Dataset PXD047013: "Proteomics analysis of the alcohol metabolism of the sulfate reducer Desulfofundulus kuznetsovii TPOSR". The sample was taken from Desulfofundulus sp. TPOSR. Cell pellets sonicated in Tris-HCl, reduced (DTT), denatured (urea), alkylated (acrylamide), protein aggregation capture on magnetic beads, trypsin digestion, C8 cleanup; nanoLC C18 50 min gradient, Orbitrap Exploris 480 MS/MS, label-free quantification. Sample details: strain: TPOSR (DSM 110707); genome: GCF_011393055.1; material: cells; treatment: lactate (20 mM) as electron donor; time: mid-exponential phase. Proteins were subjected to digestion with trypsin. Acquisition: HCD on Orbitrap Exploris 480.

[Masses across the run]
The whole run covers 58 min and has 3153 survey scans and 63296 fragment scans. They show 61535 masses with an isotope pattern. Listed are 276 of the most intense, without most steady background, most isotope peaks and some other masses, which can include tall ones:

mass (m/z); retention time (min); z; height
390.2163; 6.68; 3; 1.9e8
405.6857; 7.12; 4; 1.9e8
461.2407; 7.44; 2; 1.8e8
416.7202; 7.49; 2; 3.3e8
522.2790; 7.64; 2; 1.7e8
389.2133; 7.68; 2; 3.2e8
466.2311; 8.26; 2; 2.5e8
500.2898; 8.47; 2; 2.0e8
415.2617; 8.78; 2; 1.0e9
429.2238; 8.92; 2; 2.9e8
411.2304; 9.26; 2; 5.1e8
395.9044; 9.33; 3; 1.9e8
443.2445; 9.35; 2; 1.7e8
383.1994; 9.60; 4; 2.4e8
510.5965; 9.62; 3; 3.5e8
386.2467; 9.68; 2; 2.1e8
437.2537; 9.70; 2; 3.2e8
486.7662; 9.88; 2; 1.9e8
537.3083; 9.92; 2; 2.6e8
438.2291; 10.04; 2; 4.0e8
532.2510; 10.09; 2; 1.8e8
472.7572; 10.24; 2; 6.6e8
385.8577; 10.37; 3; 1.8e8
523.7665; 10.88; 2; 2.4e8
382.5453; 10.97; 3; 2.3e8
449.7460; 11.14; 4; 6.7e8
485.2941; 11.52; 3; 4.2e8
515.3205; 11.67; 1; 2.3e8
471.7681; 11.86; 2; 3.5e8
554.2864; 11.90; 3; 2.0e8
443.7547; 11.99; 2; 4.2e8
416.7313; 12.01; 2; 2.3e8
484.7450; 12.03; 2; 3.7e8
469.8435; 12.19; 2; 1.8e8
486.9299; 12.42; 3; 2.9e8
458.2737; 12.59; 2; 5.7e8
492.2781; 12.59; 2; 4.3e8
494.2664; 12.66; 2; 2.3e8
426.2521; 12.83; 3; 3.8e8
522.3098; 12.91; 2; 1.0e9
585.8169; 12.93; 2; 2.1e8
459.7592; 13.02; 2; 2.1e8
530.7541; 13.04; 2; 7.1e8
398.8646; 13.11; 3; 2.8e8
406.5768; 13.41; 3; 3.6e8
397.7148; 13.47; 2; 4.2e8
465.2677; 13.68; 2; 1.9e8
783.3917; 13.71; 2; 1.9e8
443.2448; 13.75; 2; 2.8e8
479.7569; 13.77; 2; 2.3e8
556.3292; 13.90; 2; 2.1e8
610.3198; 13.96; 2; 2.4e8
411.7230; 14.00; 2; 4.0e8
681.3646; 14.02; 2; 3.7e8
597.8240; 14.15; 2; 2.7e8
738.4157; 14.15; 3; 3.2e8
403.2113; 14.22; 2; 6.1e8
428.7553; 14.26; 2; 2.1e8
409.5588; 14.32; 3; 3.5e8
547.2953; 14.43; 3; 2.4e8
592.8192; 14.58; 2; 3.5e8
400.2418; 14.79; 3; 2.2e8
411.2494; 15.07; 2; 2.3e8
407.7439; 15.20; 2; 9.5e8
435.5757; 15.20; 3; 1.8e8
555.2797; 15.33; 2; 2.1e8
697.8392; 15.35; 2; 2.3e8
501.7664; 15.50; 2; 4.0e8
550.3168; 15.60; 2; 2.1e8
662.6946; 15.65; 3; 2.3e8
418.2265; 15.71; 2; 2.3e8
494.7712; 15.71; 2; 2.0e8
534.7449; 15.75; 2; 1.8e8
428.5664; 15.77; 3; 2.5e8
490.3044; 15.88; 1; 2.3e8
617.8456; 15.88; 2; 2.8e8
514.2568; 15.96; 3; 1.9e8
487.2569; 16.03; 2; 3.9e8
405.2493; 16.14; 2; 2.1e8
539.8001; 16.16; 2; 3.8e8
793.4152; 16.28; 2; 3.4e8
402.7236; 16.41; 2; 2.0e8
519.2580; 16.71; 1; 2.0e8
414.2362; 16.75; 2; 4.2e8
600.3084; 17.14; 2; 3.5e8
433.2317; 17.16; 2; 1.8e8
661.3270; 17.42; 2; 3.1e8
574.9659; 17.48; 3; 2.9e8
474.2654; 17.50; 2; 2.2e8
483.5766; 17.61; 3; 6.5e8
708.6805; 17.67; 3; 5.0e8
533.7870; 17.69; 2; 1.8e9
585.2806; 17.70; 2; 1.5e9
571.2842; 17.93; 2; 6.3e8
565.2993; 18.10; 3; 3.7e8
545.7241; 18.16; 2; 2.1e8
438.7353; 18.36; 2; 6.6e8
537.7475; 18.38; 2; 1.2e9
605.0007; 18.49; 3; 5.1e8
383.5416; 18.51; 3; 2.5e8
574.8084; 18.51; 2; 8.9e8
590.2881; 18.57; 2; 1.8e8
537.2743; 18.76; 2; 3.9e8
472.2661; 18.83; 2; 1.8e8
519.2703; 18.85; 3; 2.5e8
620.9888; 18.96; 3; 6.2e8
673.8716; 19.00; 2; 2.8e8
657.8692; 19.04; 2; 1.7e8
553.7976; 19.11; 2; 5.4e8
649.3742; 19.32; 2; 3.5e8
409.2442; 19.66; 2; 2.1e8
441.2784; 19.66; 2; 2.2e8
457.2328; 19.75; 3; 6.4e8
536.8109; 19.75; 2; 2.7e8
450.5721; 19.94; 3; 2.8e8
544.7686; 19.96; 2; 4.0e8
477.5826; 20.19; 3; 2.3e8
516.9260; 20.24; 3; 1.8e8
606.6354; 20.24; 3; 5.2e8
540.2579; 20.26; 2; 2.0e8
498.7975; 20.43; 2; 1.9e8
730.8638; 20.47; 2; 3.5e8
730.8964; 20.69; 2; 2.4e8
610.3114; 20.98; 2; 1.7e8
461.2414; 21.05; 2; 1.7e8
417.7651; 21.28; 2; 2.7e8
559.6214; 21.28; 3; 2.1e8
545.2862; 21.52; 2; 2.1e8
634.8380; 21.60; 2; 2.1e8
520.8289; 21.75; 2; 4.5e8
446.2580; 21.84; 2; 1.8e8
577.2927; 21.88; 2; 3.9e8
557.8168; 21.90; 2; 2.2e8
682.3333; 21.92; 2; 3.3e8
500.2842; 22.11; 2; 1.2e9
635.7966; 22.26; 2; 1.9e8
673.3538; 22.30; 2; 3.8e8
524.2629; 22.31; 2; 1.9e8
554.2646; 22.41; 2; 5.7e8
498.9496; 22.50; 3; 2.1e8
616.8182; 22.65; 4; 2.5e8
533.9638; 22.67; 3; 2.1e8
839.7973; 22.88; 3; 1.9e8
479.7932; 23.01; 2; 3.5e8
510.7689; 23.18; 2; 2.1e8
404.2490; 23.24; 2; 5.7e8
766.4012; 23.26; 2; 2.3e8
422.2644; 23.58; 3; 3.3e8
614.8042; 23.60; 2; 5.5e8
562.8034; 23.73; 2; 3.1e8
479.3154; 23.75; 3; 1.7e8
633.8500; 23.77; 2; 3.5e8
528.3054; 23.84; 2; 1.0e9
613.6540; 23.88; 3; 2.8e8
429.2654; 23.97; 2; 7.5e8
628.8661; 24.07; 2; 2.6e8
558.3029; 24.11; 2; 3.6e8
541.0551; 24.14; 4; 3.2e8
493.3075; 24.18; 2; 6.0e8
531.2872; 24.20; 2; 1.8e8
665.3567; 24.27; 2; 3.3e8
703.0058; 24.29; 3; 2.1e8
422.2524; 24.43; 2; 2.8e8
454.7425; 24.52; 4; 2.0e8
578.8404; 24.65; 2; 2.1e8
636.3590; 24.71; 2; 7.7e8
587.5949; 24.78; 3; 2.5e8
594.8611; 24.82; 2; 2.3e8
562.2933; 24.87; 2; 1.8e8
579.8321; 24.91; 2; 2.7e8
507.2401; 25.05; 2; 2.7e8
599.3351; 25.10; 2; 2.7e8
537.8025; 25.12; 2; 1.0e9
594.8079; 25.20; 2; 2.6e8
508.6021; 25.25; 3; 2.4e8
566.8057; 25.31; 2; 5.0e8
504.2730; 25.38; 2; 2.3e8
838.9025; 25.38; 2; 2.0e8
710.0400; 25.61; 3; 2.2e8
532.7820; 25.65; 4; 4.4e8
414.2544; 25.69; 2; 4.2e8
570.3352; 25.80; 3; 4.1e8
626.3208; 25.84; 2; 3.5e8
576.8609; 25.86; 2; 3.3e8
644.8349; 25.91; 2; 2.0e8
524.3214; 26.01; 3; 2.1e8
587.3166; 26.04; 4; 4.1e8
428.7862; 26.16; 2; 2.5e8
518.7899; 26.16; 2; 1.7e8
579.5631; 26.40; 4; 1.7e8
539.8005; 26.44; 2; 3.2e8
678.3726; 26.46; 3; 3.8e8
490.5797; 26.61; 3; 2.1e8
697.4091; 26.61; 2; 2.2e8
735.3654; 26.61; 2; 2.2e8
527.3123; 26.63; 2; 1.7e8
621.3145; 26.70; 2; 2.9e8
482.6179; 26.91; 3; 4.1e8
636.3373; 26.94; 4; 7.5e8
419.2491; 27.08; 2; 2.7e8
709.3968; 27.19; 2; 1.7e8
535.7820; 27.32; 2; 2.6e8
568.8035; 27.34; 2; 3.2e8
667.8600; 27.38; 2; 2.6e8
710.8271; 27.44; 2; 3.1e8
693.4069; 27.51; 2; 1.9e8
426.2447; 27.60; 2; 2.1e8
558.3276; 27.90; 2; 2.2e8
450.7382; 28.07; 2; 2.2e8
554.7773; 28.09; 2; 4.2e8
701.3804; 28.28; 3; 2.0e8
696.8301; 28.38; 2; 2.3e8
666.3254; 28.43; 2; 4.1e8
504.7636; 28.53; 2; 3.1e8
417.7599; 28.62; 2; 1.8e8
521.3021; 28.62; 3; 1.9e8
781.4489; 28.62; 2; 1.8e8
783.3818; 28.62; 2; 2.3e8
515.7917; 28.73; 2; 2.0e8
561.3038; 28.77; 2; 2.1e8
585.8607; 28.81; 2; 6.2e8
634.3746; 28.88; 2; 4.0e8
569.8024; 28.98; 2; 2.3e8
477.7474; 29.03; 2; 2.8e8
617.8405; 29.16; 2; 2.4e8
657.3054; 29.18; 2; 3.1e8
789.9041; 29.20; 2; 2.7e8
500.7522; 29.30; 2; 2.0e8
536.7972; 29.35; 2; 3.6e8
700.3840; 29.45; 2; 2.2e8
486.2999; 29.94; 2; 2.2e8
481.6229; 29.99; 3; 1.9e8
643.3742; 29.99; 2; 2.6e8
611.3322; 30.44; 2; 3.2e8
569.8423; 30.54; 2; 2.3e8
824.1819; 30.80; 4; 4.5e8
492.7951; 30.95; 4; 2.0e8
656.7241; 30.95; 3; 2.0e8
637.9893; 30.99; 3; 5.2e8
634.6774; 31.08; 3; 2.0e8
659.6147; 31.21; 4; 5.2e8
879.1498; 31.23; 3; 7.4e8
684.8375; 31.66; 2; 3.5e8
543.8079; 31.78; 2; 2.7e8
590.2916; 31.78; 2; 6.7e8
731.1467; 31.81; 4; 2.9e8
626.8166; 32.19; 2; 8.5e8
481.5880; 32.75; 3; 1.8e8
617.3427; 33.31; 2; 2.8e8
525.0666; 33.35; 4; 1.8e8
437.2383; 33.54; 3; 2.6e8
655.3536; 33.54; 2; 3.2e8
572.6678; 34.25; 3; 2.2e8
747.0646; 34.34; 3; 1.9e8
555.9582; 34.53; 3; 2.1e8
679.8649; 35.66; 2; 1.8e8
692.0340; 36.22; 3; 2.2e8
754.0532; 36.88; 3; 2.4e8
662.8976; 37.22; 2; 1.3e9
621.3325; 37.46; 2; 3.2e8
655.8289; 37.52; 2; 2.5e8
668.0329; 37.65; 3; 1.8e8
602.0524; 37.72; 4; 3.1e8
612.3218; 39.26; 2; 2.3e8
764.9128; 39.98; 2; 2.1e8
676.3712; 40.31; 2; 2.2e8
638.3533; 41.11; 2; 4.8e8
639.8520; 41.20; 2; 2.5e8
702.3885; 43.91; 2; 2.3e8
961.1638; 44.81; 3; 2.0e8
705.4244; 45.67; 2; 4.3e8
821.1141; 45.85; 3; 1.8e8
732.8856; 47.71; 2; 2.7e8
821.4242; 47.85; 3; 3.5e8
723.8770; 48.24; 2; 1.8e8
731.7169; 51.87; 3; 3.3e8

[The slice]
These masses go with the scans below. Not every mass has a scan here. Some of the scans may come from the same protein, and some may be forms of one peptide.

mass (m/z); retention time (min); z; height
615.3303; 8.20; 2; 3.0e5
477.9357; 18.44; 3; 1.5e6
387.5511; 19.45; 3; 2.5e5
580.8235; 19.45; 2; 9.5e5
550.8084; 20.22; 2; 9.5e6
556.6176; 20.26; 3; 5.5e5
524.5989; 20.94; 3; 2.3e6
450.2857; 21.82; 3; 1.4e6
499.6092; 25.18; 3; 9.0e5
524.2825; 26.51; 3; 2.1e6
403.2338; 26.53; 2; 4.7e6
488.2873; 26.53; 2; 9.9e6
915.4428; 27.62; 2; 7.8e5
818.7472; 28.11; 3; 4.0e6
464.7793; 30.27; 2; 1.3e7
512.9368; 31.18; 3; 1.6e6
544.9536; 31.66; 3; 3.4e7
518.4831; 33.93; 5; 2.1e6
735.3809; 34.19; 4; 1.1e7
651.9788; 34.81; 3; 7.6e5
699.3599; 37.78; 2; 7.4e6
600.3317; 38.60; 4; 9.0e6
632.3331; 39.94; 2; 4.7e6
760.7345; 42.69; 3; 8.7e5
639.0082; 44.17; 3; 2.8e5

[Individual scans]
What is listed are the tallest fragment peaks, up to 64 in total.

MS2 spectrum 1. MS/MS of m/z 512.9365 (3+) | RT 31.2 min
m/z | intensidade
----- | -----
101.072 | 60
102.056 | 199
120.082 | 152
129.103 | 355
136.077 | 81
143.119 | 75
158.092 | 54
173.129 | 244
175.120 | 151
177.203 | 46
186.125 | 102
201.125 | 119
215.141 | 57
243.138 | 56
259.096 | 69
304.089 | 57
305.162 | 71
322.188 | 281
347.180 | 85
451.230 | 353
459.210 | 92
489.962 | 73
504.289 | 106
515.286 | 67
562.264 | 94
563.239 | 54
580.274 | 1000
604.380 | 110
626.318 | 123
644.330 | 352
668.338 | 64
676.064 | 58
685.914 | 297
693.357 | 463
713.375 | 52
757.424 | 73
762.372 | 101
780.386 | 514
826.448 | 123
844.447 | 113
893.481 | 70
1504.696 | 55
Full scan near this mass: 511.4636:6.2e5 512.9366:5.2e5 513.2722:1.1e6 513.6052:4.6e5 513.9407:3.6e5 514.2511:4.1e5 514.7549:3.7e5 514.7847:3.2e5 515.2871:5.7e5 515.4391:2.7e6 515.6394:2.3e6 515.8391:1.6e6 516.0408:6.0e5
Candidate: GKSLEELSLEEFR
Probability correct: 98%
Could also be: n/a
Fragment matches: y4 at 580.274; y6 at 780.386; y5 at 693.357; y3 at 451.230; b6 at 644.330; y2 at 322.188; SL-CO internal at 173.129; immonium E at 102.056; immonium F at 120.082; y1 at 175.120; b6-H2O at 626.318; b8-H2O at 826.448; SL internal at 201.125; b8 at 844.447; b2 at 186.125; y6-H2O at 762.372; y4-H2O at 562.264; SLEE internal at 459.210; y5(2+) at 347.180; b7 at 757.424; y2-NH3 at 305.162; y7 at 893.481; EE internal at 259.096; b5 at 515.286; LE-CO internal at 215.141; LE internal at 243.138; y1-NH3 at 158.092; y4-NH3 at 563.239

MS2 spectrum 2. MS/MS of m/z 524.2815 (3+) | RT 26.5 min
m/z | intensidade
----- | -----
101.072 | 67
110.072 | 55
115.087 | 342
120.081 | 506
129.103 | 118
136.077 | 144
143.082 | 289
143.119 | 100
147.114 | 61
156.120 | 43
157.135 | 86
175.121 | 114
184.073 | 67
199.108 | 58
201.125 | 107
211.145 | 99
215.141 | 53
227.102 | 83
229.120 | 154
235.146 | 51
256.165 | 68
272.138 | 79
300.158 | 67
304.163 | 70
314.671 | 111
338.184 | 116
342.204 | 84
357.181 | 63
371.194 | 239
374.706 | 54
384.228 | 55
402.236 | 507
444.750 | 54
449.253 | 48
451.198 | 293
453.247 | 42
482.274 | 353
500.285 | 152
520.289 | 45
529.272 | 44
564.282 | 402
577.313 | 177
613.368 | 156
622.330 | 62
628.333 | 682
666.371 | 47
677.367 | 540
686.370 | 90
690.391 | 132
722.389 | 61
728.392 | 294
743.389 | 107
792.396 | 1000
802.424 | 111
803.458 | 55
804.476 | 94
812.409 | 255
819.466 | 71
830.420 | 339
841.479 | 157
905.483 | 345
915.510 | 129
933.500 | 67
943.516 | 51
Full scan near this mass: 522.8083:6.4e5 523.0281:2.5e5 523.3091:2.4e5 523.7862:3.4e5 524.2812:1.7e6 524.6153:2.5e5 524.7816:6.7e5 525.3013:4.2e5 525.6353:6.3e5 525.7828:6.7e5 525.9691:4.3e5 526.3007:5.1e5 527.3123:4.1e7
Candidate: RDPLFGGSLPEPTGK
Probability correct: 99%
Could also be: n/a
Fragment matches: y6 at 628.333; y4 at 402.236; immonium F at 120.081; b4 at 482.274; b8 at 830.420; b8-H2O at 812.409; a9 at 915.510; y1-H2O at 129.103; y6(2+) at 314.671; a8 at 802.424; b7 at 743.389; b6 at 686.370; b2 at 272.138; y1 at 147.114; y4-H2O at 384.228; b9 at 943.516

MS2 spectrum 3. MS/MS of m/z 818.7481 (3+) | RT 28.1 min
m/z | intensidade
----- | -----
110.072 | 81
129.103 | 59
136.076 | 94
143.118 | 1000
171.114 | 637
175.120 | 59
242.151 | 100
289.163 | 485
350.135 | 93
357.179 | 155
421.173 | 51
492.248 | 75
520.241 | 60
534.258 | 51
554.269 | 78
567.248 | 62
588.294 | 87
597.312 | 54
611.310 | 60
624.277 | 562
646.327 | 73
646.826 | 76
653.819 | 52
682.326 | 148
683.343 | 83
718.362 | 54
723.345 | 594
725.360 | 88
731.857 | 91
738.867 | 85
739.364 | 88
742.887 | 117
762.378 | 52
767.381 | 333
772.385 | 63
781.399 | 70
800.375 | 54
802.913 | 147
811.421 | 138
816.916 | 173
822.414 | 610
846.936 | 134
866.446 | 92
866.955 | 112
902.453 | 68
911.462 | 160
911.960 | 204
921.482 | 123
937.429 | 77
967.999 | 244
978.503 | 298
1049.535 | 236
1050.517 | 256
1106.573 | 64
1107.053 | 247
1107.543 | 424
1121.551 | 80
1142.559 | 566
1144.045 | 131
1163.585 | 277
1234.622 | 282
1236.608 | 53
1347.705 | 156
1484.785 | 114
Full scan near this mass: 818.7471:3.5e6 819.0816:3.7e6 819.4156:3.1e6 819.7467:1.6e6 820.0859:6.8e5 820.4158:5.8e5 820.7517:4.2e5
Candidate: AVADYLEAHHLAGQGVVVGYDNR
Probability correct: 99%
Could also be: n/a
Fragment matches: a2 at 143.118; b2 at 171.114; y7 at 822.414; y6 at 723.345; y21(2+) at 1142.559; y5 at 624.277; y2 at 289.163; b15(2+) at 767.381; y9 at 978.503; y12 at 1234.622; y11 at 1163.585; y20(2+) at 1107.053; y18(2+) at 967.999; y19(2+) at 1049.535; y17(2+) iso1 at 911.960; b16(2+) at 816.916; y17(2+) at 911.462; y13 at 1347.705; b4 at 357.179; y15(2+) at 811.421; y16(2+) at 846.936; y8 at 921.482; y14(2+) at 742.887; b17(2+) iso1 at 866.955; b3 at 242.151; immonium Y at 136.076; ADY internal at 350.135; b17(2+) at 866.446; b14(2+) iso1 at 739.364; b14(2+) at 738.867; immonium H at 110.072; b10(2+) at 554.269; b12(2+) iso1 at 646.826; a5 at 492.248; b12(2+) at 646.327; y17-H2O(2+) at 902.453; y10 at 1106.573; b5 at 520.241; y1 at 175.120

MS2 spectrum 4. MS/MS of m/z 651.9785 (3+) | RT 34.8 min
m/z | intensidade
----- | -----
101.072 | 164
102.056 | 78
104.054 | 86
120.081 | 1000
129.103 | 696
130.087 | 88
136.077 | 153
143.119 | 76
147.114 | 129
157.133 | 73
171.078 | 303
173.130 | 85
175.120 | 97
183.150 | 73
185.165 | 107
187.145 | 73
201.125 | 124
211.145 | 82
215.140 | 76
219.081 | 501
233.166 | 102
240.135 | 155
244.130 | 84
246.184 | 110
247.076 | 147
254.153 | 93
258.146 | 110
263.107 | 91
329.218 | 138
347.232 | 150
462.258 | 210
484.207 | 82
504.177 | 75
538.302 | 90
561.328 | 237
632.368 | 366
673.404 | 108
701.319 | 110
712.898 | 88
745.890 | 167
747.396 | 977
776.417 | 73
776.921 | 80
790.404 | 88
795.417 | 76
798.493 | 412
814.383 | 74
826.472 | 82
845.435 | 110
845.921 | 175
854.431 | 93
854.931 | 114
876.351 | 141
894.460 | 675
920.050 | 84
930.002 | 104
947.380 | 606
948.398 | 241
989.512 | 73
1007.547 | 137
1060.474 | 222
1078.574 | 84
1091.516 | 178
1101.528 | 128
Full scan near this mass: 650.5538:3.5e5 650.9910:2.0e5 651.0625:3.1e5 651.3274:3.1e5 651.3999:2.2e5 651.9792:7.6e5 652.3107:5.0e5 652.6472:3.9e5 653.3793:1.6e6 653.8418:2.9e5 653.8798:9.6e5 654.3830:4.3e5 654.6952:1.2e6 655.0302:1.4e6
Candidate: DMQEDKEALFDAVDTVK
Probability correct: 99%
Could also be: n/a
Fragment matches: immonium F at 120.081; y7 at 747.396; y1-H2O at 129.103; y8 at 894.460; b8 at 947.380; a2 at 219.081; y6 at 632.368; y5 at 561.328; b9 at 1060.474; y4 at 462.258; y15-NH3(2+) at 845.921; immonium Q at 101.072; KE-H2O internal at 240.135; y3 at 347.232; b2 at 247.076; b7 at 876.351; y3-H2O at 329.218; y9 at 1007.547; y1 at 147.114; TV internal at 201.125; y15(2+) iso1 at 854.931; y15-H2O(2+) at 845.435; y2 at 246.184; KE internal at 258.146; y15(2+) at 854.431; y1-NH3 at 130.087; y14(2+) at 790.404; immonium M at 104.054; TV-CO internal at 173.130; DK internal at 244.130; y10 at 1078.574; immonium E at 102.056; b4 at 504.177

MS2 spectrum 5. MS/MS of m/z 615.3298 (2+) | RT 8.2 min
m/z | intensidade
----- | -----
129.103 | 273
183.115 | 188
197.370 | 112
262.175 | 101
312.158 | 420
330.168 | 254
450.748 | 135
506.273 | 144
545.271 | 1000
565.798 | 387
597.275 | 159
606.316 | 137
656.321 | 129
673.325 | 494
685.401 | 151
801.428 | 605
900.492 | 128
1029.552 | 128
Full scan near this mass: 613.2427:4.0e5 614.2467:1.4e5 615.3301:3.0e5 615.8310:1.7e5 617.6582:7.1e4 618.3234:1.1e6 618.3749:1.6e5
Candidate: VTEVKQPSEGR
Probability correct: 99%
Could also be: n/a
Fragment matches: y5 at 545.271; y7 at 801.428; y6 at 673.325; b3-H2O at 312.158; y10(2+) at 565.798; b3 at 330.168; b2-H2O at 183.115; b6 at 685.401; y9-H2O(2+) at 506.273; precursor-H2O(2+) at 606.316; y8(2+) at 450.748; y8 at 900.492; y9 at 1029.552

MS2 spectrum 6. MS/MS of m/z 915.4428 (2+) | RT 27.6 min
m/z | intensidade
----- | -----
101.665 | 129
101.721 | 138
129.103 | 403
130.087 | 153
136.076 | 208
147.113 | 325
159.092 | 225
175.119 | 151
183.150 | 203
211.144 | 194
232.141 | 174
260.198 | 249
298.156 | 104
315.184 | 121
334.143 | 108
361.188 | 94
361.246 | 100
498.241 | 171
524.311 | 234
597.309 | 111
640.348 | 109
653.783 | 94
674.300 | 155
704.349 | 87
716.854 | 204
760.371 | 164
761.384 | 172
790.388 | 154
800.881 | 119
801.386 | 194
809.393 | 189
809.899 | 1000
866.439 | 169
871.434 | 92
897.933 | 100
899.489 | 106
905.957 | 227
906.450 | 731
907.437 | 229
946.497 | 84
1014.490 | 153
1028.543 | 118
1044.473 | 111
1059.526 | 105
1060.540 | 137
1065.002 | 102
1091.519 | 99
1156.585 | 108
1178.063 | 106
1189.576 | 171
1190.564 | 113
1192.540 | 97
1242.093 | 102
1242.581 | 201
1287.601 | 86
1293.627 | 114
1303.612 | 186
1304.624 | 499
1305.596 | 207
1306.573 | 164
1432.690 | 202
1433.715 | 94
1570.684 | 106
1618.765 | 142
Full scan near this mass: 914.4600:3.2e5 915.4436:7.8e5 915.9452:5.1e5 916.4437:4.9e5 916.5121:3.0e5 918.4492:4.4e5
Candidate: unassigned

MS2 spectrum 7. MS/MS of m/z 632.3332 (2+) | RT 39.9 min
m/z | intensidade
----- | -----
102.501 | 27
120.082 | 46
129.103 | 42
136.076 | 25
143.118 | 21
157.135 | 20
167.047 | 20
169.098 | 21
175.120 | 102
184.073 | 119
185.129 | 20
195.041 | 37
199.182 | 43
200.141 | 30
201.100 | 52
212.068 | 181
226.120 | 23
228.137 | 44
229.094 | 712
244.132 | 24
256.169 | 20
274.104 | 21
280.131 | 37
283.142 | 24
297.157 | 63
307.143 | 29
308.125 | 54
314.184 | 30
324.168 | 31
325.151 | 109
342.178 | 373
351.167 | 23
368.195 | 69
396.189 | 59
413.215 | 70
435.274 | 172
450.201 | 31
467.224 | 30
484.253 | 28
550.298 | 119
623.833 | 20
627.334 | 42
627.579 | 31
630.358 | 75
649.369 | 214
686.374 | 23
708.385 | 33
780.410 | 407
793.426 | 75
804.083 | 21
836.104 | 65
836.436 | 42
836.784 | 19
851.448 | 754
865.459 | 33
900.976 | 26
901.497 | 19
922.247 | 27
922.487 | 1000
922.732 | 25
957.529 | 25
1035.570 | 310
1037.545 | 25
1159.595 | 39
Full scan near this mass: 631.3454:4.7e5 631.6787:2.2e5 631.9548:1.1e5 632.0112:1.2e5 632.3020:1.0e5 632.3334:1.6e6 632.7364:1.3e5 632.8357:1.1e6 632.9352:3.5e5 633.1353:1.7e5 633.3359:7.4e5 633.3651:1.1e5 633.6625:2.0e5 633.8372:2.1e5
Candidate: NNLAAMVDFIR
Probability correct: 99%
Could also be: n/a
Fragment matches: y8 at 922.487; y7 at 851.448; b2 at 229.094; y6 at 780.410; b3 at 342.178; y9 at 1035.570; y5 at 649.369; b2-NH3 at 212.068; y3 at 435.274; y4 at 550.298; b3-NH3 at 325.151; y1 at 175.120; b4 at 413.215; b4-NH3 at 396.189; a2 at 201.100; immonium F at 120.082; NL internal at 228.137; b3-H2O at 324.168; b5-NH3 at 467.224; NL-CO internal at 200.141; a3 at 314.184; b5 at 484.253; LA-CO internal at 157.135; LA internal at 185.129

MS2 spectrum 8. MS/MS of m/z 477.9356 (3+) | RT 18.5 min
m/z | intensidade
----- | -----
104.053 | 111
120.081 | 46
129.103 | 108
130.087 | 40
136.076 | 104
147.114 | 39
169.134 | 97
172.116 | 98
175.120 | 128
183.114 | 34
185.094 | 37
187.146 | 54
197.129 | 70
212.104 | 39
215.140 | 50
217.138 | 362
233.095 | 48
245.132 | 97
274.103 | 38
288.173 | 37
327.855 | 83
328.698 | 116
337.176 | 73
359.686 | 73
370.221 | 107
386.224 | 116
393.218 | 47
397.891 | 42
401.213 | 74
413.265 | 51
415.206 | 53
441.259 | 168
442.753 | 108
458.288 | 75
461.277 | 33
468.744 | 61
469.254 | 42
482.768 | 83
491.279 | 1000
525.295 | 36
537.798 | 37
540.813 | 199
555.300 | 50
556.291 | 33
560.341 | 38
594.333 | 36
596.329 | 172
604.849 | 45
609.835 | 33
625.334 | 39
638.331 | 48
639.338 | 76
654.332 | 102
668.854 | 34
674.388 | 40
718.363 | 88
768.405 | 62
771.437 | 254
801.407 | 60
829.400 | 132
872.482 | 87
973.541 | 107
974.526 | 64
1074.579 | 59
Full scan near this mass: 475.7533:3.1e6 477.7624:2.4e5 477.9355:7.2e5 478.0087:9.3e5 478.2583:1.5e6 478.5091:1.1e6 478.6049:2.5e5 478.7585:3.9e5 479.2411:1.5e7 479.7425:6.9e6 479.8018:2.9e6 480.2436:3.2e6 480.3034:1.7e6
Candidate: MILTTTPNVEGKK
Probability correct: 99%
Could also be: n/a
Fragment matches: a2 at 217.138; y7 at 771.437; b4-H2O at 441.259; y7(2+) at 386.224; immonium M at 104.053; y1-H2O at 129.103; y9 at 973.541; b2 at 245.132; y8 at 872.482; y10 at 1074.579; y1-NH3 at 130.087; y6 at 674.388; y1 at 147.114; PNVEGK internal at 625.334; y5 at 560.341; y10(2+) at 537.798; y11(2+) at 594.333; y4 at 461.277

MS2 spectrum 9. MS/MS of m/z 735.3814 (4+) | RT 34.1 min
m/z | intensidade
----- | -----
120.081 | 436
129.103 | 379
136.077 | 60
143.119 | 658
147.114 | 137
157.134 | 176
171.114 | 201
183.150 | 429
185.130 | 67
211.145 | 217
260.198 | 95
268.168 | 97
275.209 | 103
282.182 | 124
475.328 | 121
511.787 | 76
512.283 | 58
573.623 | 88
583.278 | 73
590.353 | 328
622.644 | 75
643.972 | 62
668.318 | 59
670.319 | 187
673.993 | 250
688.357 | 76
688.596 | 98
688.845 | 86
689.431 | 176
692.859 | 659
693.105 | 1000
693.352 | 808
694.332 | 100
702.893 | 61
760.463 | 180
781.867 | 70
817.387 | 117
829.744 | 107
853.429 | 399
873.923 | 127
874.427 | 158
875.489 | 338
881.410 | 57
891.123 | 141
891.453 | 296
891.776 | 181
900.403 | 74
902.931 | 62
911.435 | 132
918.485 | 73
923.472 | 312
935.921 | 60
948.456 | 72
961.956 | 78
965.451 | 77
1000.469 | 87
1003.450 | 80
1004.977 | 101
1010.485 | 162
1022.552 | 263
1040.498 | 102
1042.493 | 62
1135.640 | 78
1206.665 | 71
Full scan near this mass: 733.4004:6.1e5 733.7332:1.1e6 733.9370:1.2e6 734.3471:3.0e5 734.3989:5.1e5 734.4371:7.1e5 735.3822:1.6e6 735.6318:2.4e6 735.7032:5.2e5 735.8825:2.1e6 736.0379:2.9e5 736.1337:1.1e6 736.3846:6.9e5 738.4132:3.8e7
Candidate: GLPLAYNKDMQEDKEALFDAVDTVKK
Probability correct: 99%
Could also be: n/a
Fragment matches: y24(4+) iso1 at 693.105; y24(4+) iso2 at 693.352; y24(4+) at 692.859; a2 at 143.119; immonium F at 120.081; y22(3+) at 853.429; y1-H2O at 129.103; y8 at 875.489; y5 at 590.353; y24(3+) at 923.472; y23(3+) iso1 at 891.453; y9 at 1022.552; b2 at 171.114; y7 at 760.463; y6 at 689.431; y23(3+) at 891.123; y1 at 147.114; PLA internal at 282.182; y4 at 475.328; y21(3+) at 829.744; y2 at 275.209; b3 at 268.168; y10 at 1135.640; y9(2+) at 511.787; y16(2+) at 918.485; y11 at 1206.665; immonium Y at 136.077

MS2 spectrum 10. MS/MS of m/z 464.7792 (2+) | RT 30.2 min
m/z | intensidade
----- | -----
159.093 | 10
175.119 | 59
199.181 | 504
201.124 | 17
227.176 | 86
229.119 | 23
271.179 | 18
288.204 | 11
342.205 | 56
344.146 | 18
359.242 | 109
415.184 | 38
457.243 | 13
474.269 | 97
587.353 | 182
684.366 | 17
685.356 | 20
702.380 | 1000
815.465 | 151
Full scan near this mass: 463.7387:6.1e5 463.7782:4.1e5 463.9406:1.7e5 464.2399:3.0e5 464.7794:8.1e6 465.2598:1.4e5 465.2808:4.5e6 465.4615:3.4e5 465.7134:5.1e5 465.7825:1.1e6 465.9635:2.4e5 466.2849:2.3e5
Candidate: LIDLDAIR
Probability correct: 99%
Could also be: n/a
Fragment matches: y6 at 702.380; a2 at 199.181; y5 at 587.353; y7 at 815.465; y3 at 359.242; y4 at 474.269; b2 at 227.176; y1 at 175.119; b3 at 342.205; DLDA internal at 415.184; ID internal at 229.119; y6-NH3 at 685.356; y2-NH3 at 271.179; DLD internal at 344.146; y6-H2O at 684.366; ID-CO internal at 201.124; y4-NH3 at 457.243; y2 at 288.204

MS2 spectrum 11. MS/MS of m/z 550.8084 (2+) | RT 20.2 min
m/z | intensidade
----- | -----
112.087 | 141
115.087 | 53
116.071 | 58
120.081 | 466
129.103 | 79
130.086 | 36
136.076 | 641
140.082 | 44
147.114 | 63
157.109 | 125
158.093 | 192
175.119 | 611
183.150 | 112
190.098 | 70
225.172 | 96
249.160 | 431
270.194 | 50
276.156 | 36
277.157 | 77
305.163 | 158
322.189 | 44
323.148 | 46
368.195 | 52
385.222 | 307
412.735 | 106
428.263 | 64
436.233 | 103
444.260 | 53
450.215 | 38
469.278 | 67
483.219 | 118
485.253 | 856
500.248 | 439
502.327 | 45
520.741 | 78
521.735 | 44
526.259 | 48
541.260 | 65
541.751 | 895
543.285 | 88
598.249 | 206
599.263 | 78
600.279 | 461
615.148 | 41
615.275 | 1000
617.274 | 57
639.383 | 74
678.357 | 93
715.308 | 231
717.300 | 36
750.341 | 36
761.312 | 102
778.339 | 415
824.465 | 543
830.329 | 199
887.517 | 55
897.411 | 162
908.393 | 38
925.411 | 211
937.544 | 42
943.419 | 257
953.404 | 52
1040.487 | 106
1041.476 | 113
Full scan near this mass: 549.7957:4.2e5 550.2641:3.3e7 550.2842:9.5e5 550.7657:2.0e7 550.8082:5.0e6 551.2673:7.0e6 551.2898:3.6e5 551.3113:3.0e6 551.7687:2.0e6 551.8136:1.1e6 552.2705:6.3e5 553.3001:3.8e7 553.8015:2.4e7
Candidate: YIGQHLLEK
Probability correct: 65%
Could also be: n/a
Fragment matches: immonium Y at 136.076; y7 at 824.465; a2 at 249.160; y7(2+) at 412.735; y1-H2O at 129.103; b2 at 277.157; y5 at 639.383; y8(2+) at 469.278; y1 at 147.114; y4 at 502.327; y8 at 937.544; y1-NH3 at 130.086; y2 at 276.156

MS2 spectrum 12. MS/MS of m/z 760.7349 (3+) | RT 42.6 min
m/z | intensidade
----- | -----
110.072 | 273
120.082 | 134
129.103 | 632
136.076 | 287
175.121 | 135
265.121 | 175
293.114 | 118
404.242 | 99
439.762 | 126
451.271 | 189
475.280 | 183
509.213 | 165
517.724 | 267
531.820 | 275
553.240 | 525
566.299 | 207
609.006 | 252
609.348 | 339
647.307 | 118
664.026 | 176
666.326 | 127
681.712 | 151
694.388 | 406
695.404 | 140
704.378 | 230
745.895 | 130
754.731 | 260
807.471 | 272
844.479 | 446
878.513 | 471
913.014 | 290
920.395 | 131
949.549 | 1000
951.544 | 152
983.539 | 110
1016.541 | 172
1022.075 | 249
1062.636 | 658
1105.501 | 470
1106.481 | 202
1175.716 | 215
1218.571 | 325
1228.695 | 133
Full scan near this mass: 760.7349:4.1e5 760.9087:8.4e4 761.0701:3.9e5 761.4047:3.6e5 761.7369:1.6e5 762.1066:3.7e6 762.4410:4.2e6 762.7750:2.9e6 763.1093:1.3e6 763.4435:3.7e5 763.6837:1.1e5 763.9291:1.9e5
Candidate: no confident match

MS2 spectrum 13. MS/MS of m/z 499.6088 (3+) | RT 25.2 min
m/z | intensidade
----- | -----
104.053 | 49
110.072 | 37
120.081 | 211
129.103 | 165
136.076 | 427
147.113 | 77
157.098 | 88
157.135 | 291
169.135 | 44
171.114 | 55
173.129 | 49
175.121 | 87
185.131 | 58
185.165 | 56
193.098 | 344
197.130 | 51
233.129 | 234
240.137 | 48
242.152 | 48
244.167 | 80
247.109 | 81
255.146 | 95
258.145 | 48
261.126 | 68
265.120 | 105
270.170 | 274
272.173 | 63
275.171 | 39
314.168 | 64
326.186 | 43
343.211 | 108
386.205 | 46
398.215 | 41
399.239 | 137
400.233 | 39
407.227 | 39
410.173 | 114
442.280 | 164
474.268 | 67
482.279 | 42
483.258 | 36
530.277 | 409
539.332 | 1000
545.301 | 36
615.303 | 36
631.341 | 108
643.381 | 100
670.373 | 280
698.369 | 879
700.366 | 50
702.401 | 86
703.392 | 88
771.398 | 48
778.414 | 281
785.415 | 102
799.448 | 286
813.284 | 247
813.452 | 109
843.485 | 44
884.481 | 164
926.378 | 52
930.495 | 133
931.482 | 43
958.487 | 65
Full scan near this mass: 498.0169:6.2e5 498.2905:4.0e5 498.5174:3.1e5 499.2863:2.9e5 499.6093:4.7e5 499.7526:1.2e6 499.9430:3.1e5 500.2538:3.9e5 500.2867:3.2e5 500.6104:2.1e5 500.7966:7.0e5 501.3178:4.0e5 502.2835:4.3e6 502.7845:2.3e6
Candidate: RLEMPAPYPVAPR
Probability correct: 99%
Could also be: n/a
Fragment matches: y5 at 539.332; b6 at 698.369; immonium Y at 136.076; b4 at 530.277; y7 at 799.448; a6 at 670.373; y5(2+) at 270.170; PY-CO internal at 233.129; y4 at 442.280; b3 at 399.239; a8 at 930.495; y3 at 343.211; y2-NH3 at 255.146; y1 at 175.121; y6 at 702.401; PY internal at 261.126; b8 at 958.487; b5(2+) at 314.168; y2 at 272.173; VA internal at 171.114; PV internal at 197.130; immonium M at 104.053; PV-CO internal at 169.135; y3-NH3 at 326.186; b7(2+) at 398.215; y7(2+) at 400.233

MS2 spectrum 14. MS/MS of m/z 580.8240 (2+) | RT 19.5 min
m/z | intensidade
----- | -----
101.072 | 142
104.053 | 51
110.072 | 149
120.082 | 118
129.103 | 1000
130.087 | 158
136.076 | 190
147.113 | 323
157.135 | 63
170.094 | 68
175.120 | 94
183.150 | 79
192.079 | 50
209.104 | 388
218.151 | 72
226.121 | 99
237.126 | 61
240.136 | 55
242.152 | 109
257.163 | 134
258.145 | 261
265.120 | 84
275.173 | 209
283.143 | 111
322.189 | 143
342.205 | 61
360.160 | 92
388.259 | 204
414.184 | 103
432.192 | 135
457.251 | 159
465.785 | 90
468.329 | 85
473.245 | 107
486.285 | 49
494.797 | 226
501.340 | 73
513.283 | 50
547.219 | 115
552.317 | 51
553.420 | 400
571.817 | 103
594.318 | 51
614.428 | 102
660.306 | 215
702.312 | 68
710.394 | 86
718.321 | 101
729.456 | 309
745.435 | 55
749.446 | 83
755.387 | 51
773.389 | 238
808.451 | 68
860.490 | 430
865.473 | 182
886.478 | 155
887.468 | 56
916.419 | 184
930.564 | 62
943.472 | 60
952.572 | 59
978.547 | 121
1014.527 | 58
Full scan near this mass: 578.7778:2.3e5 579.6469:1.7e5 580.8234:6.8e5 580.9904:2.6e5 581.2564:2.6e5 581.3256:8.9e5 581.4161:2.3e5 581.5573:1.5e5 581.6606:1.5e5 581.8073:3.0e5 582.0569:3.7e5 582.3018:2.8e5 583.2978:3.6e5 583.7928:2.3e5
Candidate: GDKMDIIIQK
Probability correct: 99%
Could also be: n/a
Fragment matches: y1-H2O at 129.103; y7 at 860.490; y1 at 147.113; y6 at 729.456; y2-NH3 at 258.145; b7 at 773.389; y8(2+) at 494.797; b6 at 660.306; y2 at 275.173; y3 at 388.259; y1-NH3 at 130.087; b8 at 886.478; immonium Q at 101.072; b4 at 432.192; y2-H2O at 257.163; b5 at 547.219; b3-H2O at 283.143; IQ internal at 242.152; MDII internal at 473.245; precursor-H2O(2+) at 571.817; b4-H2O at 414.184; y5 at 614.428; MDI internal at 360.160; y4 at 501.340; DII internal at 342.205; b9 at 1014.527; b7-H2O at 755.387; immonium M at 104.053; y9(2+) at 552.317; y8-NH3(2+) at 486.285
Probably mixed in: AHLPATTALGTIHPQGR (3+, m/z 580.99): y1 at 175.120; b2 at 209.104; b3 at 322.189; y4 at 457.251; y7 at 808.451; y8 at 865.473; y9 at 978.547

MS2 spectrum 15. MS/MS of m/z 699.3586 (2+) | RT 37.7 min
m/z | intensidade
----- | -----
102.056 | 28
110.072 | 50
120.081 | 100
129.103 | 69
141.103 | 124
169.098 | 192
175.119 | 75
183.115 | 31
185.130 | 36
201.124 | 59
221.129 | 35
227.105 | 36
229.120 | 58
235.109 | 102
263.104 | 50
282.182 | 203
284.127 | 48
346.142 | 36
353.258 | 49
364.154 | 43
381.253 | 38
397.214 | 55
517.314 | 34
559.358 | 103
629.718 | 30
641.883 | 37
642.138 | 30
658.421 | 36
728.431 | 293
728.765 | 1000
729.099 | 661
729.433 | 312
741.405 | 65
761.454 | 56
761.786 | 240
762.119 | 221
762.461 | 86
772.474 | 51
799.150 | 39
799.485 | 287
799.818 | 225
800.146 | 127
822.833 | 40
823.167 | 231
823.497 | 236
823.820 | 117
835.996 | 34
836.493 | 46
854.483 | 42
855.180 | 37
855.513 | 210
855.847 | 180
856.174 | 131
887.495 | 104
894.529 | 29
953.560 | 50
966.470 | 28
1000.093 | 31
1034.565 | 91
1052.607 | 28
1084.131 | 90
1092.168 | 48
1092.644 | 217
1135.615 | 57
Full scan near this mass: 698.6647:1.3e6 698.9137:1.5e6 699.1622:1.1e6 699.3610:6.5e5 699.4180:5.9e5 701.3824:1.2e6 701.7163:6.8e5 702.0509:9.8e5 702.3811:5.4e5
Candidate: DFTFDNVALVTR
Probability correct: 90%
Could also be: n/a
Fragment matches: y8 at 887.495; y5 at 559.358; a2 at 235.109; immonium F at 120.081; y9 at 1034.565; y1 at 175.119; y10 at 1135.615; y7 at 772.474; b2 at 263.104; b3 at 364.154; b3-H2O at 346.142; y6 at 658.421

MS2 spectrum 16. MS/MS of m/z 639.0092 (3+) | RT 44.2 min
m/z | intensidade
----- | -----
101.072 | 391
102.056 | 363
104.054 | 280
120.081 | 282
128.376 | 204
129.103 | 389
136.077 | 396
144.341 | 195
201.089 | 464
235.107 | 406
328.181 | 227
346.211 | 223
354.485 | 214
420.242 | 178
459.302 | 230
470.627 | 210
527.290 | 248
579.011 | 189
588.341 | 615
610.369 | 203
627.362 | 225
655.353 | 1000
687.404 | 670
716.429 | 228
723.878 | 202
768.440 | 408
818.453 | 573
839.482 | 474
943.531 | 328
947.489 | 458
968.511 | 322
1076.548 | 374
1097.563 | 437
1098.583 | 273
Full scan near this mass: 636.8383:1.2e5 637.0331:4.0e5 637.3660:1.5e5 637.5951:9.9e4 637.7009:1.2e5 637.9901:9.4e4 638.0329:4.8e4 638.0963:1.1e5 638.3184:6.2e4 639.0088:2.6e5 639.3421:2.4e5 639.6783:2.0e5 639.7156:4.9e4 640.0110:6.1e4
Candidate: ERLQQLAEEMVELAQK
Probability correct: 99%
Could also be: n/a
Fragment matches: b5 at 655.353; y6 at 687.404; y5 at 588.341; y7 at 818.453; b7 at 839.482; AE internal at 201.089; y8 at 947.489; b9 at 1097.563; b6 at 768.440; immonium Q at 101.072; y1-H2O at 129.103; y9 at 1076.548; a1 at 102.056; b8 at 968.511; immonium M at 104.054; b4 at 527.290; b5(2+) at 328.181; a5 at 627.362; y3 at 346.211; b7(2+) at 420.242

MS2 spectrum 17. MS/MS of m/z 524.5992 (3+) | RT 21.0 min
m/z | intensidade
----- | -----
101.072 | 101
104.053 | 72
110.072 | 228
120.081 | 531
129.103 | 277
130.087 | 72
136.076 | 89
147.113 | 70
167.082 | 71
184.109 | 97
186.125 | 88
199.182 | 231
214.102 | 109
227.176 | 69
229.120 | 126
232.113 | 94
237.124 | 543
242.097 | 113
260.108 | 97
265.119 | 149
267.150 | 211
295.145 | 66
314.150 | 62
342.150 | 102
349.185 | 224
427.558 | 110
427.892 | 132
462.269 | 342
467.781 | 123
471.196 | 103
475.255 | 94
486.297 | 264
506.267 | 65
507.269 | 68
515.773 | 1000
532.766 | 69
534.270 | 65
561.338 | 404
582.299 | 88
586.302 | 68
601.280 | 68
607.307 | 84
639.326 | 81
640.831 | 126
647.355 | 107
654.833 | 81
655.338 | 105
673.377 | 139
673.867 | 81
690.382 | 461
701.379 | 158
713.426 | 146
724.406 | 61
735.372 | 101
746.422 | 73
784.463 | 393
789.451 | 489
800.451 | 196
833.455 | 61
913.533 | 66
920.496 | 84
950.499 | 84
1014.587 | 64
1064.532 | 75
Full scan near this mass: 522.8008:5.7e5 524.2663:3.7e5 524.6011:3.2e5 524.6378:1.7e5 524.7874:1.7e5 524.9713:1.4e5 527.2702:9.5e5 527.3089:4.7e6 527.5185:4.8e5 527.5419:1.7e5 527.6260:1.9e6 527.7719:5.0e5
Candidate: no confident match

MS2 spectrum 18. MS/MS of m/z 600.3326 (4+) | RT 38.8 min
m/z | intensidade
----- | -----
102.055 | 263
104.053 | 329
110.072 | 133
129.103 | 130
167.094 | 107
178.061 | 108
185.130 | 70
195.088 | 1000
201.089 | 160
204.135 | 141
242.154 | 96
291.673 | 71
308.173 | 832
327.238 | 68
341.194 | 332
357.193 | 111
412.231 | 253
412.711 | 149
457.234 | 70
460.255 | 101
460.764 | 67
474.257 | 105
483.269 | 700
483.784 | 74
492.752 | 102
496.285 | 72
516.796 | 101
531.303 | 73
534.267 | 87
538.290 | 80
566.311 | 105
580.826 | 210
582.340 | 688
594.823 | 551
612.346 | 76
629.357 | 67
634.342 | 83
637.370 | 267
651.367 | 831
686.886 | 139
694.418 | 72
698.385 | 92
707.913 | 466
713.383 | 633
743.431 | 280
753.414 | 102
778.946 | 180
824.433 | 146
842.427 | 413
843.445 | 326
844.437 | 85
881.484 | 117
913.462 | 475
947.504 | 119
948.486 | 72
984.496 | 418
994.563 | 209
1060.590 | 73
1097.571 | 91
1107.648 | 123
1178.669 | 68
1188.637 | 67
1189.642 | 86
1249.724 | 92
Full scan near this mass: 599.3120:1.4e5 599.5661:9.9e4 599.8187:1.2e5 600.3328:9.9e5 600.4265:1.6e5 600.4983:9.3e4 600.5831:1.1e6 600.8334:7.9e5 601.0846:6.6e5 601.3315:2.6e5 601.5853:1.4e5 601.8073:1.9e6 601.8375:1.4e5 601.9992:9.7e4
Candidate: GHIPEKDGILAGLLAAEMVAAHGK
Probability correct: 99%
Could also be: n/a
Fragment matches: b2 at 195.088; b3 at 308.173; b13(2+) at 651.367; y5 at 483.269; y6 at 582.340; y7 at 713.383; b12(2+) at 594.823; y9 at 913.462; b14(2+) at 707.913; y10 at 984.496; y8 at 842.427; y3 at 341.194; immonium M at 104.053; b15(2+) at 743.431; immonium E at 102.055; y4 at 412.231; b16(2+) at 778.946; AE internal at 201.089; y8-H2O(2+) at 412.711; y2 at 204.135; immonium H at 110.072; y1-H2O at 129.103; b9 at 947.504; y7(2+) at 357.193; a2 at 167.094; b11(2+) at 566.311; b9(2+) at 474.257; y10(2+) at 492.752; y11 at 1097.571; b5 at 534.267; b12 iso1 at 1189.642; y13(2+) at 634.342; b10 at 1060.590; y6(2+) at 291.673; LA internal at 185.130; y9(2+) at 457.234; b12 at 1188.637

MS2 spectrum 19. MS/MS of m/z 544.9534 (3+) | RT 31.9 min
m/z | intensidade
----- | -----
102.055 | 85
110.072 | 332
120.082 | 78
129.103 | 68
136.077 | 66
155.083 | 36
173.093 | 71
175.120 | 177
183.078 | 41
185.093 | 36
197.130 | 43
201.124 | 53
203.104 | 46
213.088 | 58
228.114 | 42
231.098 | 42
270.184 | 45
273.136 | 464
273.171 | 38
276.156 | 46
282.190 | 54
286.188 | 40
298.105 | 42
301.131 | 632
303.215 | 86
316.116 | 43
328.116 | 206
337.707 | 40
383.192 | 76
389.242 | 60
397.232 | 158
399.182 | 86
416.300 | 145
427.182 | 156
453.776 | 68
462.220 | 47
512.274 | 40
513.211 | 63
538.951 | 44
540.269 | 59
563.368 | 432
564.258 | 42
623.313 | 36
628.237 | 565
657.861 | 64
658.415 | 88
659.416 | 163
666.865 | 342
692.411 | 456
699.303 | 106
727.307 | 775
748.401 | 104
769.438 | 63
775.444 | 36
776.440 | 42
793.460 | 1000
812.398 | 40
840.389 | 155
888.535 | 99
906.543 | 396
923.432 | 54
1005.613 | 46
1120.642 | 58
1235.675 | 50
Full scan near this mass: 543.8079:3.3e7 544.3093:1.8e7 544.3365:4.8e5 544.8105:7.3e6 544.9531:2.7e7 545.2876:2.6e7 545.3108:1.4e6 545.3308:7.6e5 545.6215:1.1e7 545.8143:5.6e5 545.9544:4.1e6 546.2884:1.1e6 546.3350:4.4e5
Candidate: not identified

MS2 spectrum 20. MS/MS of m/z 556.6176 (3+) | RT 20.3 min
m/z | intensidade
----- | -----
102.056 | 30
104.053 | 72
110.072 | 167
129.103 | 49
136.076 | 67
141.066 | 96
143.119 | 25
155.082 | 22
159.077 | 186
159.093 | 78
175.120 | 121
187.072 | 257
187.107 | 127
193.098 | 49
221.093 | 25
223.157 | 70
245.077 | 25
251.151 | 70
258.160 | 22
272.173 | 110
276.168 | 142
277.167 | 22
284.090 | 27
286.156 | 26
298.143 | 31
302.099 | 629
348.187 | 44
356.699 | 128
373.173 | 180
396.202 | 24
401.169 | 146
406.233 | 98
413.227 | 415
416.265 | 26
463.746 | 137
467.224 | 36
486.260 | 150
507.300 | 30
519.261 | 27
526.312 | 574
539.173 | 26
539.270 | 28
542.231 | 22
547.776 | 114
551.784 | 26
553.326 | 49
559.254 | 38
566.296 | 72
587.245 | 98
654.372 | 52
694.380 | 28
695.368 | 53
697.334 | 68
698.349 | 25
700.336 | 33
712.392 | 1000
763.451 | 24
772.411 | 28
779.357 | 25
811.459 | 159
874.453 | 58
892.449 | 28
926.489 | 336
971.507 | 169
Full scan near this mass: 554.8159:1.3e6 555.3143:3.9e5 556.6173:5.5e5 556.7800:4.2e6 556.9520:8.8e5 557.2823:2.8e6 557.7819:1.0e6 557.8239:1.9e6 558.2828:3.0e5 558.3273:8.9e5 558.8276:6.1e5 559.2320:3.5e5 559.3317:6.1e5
Candidate: HLDTVMPGYTHLQR
Probability correct: 99%
Could also be: n/a
Fragment matches: y8 at 971.507; immonium H at 110.072; y8(2+) at 486.260; y1 at 175.120; b5 at 566.296; immonium M at 104.053; b2 at 251.151; a2 at 223.157; b6 at 697.334; immonium Y at 136.076; y7 at 874.453; y5 at 654.372; y4 at 553.326; b4 at 467.224; y12-H2O(2+) at 700.336; y2-NH3 at 286.156; y9(2+) at 551.784; y3 at 416.265; y4(2+) at 277.167

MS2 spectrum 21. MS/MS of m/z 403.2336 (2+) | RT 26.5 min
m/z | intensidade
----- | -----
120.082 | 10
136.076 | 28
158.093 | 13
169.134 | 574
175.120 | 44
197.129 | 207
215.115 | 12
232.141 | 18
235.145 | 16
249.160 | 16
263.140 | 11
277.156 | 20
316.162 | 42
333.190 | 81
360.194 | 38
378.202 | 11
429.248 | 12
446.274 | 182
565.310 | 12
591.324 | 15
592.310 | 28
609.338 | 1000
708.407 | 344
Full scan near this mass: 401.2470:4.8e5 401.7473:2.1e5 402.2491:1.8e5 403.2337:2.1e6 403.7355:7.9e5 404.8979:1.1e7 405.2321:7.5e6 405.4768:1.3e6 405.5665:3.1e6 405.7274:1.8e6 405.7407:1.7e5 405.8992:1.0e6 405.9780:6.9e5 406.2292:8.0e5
Candidate: PVYLTGR
Probability correct: 99%
Could also be: n/a
Fragment matches: y5 at 609.338; a2 at 169.134; y6 at 708.407; b2 at 197.129; y4 at 446.274; y3 at 333.190; y1 at 175.120; y3-NH3 at 316.162; b3 at 360.194; y5-NH3 at 592.310; immonium Y at 136.076; YL internal at 277.156; y2 at 232.141; YL-CO internal at 249.160; VY-CO internal at 235.145; y5-H2O at 591.324; y1-NH3 at 158.093; y4-NH3 at 429.248; y2-NH3 at 215.115; YLT internal at 378.202; VY internal at 263.140

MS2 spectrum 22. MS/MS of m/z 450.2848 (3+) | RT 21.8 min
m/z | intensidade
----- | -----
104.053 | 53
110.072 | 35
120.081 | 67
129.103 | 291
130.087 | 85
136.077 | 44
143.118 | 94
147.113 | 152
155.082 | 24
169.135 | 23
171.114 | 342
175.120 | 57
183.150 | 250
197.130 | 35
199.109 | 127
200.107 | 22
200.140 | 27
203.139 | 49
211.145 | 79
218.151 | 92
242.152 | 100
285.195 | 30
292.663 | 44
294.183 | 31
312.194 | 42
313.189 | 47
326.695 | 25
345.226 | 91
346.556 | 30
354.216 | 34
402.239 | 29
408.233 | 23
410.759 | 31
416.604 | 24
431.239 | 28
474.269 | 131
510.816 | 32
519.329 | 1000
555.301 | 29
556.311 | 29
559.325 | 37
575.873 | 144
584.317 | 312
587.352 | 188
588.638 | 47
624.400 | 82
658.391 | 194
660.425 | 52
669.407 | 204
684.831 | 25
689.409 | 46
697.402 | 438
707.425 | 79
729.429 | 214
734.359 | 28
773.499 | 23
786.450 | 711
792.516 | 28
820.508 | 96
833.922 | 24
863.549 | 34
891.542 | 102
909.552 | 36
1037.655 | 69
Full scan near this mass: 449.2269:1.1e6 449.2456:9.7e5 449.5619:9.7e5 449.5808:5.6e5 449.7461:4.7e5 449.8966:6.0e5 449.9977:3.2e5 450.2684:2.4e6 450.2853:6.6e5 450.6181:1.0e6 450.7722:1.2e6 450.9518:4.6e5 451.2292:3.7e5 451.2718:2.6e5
Candidate: TPIPARPALTLAK
Probability correct: 85%
Could also be: n/a
Fragment matches: y10(2+) at 519.329; a2 at 171.114; y1-H2O at 129.103; PI-CO internal at 183.150; y1 at 147.113; y11(2+) at 575.873; b2 at 199.109; y2 at 218.151; y1-NH3 at 130.087; y12(2+) at 624.400; PI internal at 211.145; y10 at 1037.655; b3 at 312.194; y10-NH3(2+) at 510.816; b3-H2O at 294.183; y10(3+) at 346.556; y2-H2O at 200.140; y12(3+) at 416.604
Probably mixed in: IGAALEGIR (2+, m/z 450.27): y1 at 175.120; b3 at 242.152; b4 at 313.189; y3 at 345.226; y4 at 474.269; y5 at 587.352; y6 at 658.391; y7 at 729.429; y8 at 786.450

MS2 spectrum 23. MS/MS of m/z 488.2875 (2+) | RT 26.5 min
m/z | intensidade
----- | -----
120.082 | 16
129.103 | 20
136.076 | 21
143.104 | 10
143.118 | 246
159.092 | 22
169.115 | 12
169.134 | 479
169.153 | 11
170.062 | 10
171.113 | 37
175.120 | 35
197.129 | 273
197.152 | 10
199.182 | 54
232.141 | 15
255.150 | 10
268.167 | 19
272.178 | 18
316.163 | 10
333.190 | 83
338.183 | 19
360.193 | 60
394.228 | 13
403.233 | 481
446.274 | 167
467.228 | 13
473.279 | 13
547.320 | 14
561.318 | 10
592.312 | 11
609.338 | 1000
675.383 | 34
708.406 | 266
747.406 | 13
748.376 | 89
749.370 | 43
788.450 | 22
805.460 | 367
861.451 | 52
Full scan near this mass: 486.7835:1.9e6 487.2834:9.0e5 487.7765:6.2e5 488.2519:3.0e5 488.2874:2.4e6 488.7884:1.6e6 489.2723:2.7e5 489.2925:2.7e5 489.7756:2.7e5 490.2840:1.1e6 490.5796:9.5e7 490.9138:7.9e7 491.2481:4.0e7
Against scan 21, the neutral mass is about 170.11 Da heavier. The two peak together, so the shorter may have broken off the longer in the ion source. Shared peaks include scan 21's y1, y2, y3, y4, y5 and y6.
Candidate: GIPVYLTGR
Probability correct: 99%
Could also be: n/a
Fragment matches: y5 at 609.338; y7(2+) at 403.233; PV-CO internal at 169.134; y7 at 805.460; PV internal at 197.129; y6 at 708.406; a2 at 143.118; y4 at 446.274; y3 at 333.190; PVY internal at 360.193; b2 at 171.113; y1 at 175.120; immonium Y at 136.076; b3 at 268.167; y2 at 232.141; y7-H2O(2+) at 394.228; IPVY internal at 473.279; y5-NH3 at 592.312; y3-NH3 at 316.163

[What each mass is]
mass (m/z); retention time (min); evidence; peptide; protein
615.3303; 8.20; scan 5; VTEVKQPSEGR; Iron only hydrogenase large subunit, C-terminal domain (A0A1M6EN10)
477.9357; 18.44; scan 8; MILTTTPNVEGKK; UPF0145 protein SAMN02745219_00962 (A0A1M6DLC1)
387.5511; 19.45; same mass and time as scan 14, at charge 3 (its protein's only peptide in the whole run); GDKMDIIIQK; Ribosomal RNA small subunit methyltransferase E (A0A6N7INR8) (rests on one peptide)
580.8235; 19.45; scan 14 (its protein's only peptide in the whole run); GDKMDIIIQK; Ribosomal RNA small subunit methyltransferase E (A0A6N7INR8) (rests on one peptide)
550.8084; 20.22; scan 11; YIGQHLLEK (uncertain); Phosphoglucomutase (A0A1M6I1P1), if the peptide is right
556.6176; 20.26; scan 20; HLDTVMPGYTHLQR; argH
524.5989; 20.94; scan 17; unlabelled; -
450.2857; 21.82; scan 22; TPIPARPALTLAK; Iron only hydrogenase large subunit, C-terminal domain (A0A1M6EN10)
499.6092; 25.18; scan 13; RLEMPAPYPVAPR; Iron only hydrogenase large subunit, C-terminal domain (A0A1M6EN10)
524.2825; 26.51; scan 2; RDPLFGGSLPEPTGK; Phosphoglucomutase (A0A1M6I1P1)
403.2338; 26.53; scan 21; PVYLTGR; Phosphoglucomutase (A0A1M6I1P1)
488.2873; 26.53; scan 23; GIPVYLTGR; Phosphoglucomutase (A0A1M6I1P1)
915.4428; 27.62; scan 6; unlabelled; -
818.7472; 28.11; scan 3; AVADYLEAHHLAGQGVVVGYDNR; Phosphoglucomutase (A0A1M6I1P1)
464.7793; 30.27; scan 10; LIDLDAIR; Phosphoglucomutase (A0A1M6I1P1)
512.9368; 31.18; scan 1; GKSLEELSLEEFR; argH
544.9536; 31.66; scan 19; unlabelled; -
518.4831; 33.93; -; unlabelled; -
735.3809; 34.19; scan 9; GLPLAYNKDMQEDKEALFDAVDTVKK; argH
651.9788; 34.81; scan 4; DMQEDKEALFDAVDTVK; argH
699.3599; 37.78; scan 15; DFTFDNVALVTR; Phosphoglucomutase (A0A1M6I1P1)
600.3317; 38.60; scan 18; GHIPEKDGILAGLLAAEMVAAHGK; Phosphoglucomutase (A0A1M6I1P1)
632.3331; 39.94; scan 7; NNLAAMVDFIR; Precorrin-6Y C5,15-methyltransferase (Decarboxylating) (A0A1M6DL28)
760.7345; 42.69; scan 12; unlabelled; -
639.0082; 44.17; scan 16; ERLQQLAEEMVELAQK; Iron only hydrogenase large subunit, C-terminal domain (A0A1M6EN10)

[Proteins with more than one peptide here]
- Scans 1, 4, 9 and 20: 4 peptides of Argininosuccinate lyase (argH, A0A1M6E606, Desulfofundulus thermosubterraneus). These scans cover residues 146-159, 312-337 and 399-411 of its 458 residues.
- Scans 2, 3, 10, 15, 18, 21 and 23: 7 peptides of Phosphoglucomutase (SAMN02745219_02185, A0A1M6I1P1, Desulfofundulus thermosubterraneus). These scans cover residues 19-53, 71-79, 172-179, 216-230 and 344-367 of its 472 residues. Scan 11 may belong here too.
- Scans 5, 13, 16 and 22: 4 peptides of Iron only hydrogenase large subunit, C-terminal domain (SAMN02745219_01256, A0A1M6EN10, Desulfofundulus thermosubterraneus). These scans cover residues 200-210, 229-241, 343-355 and 410-425 of its 445 residues.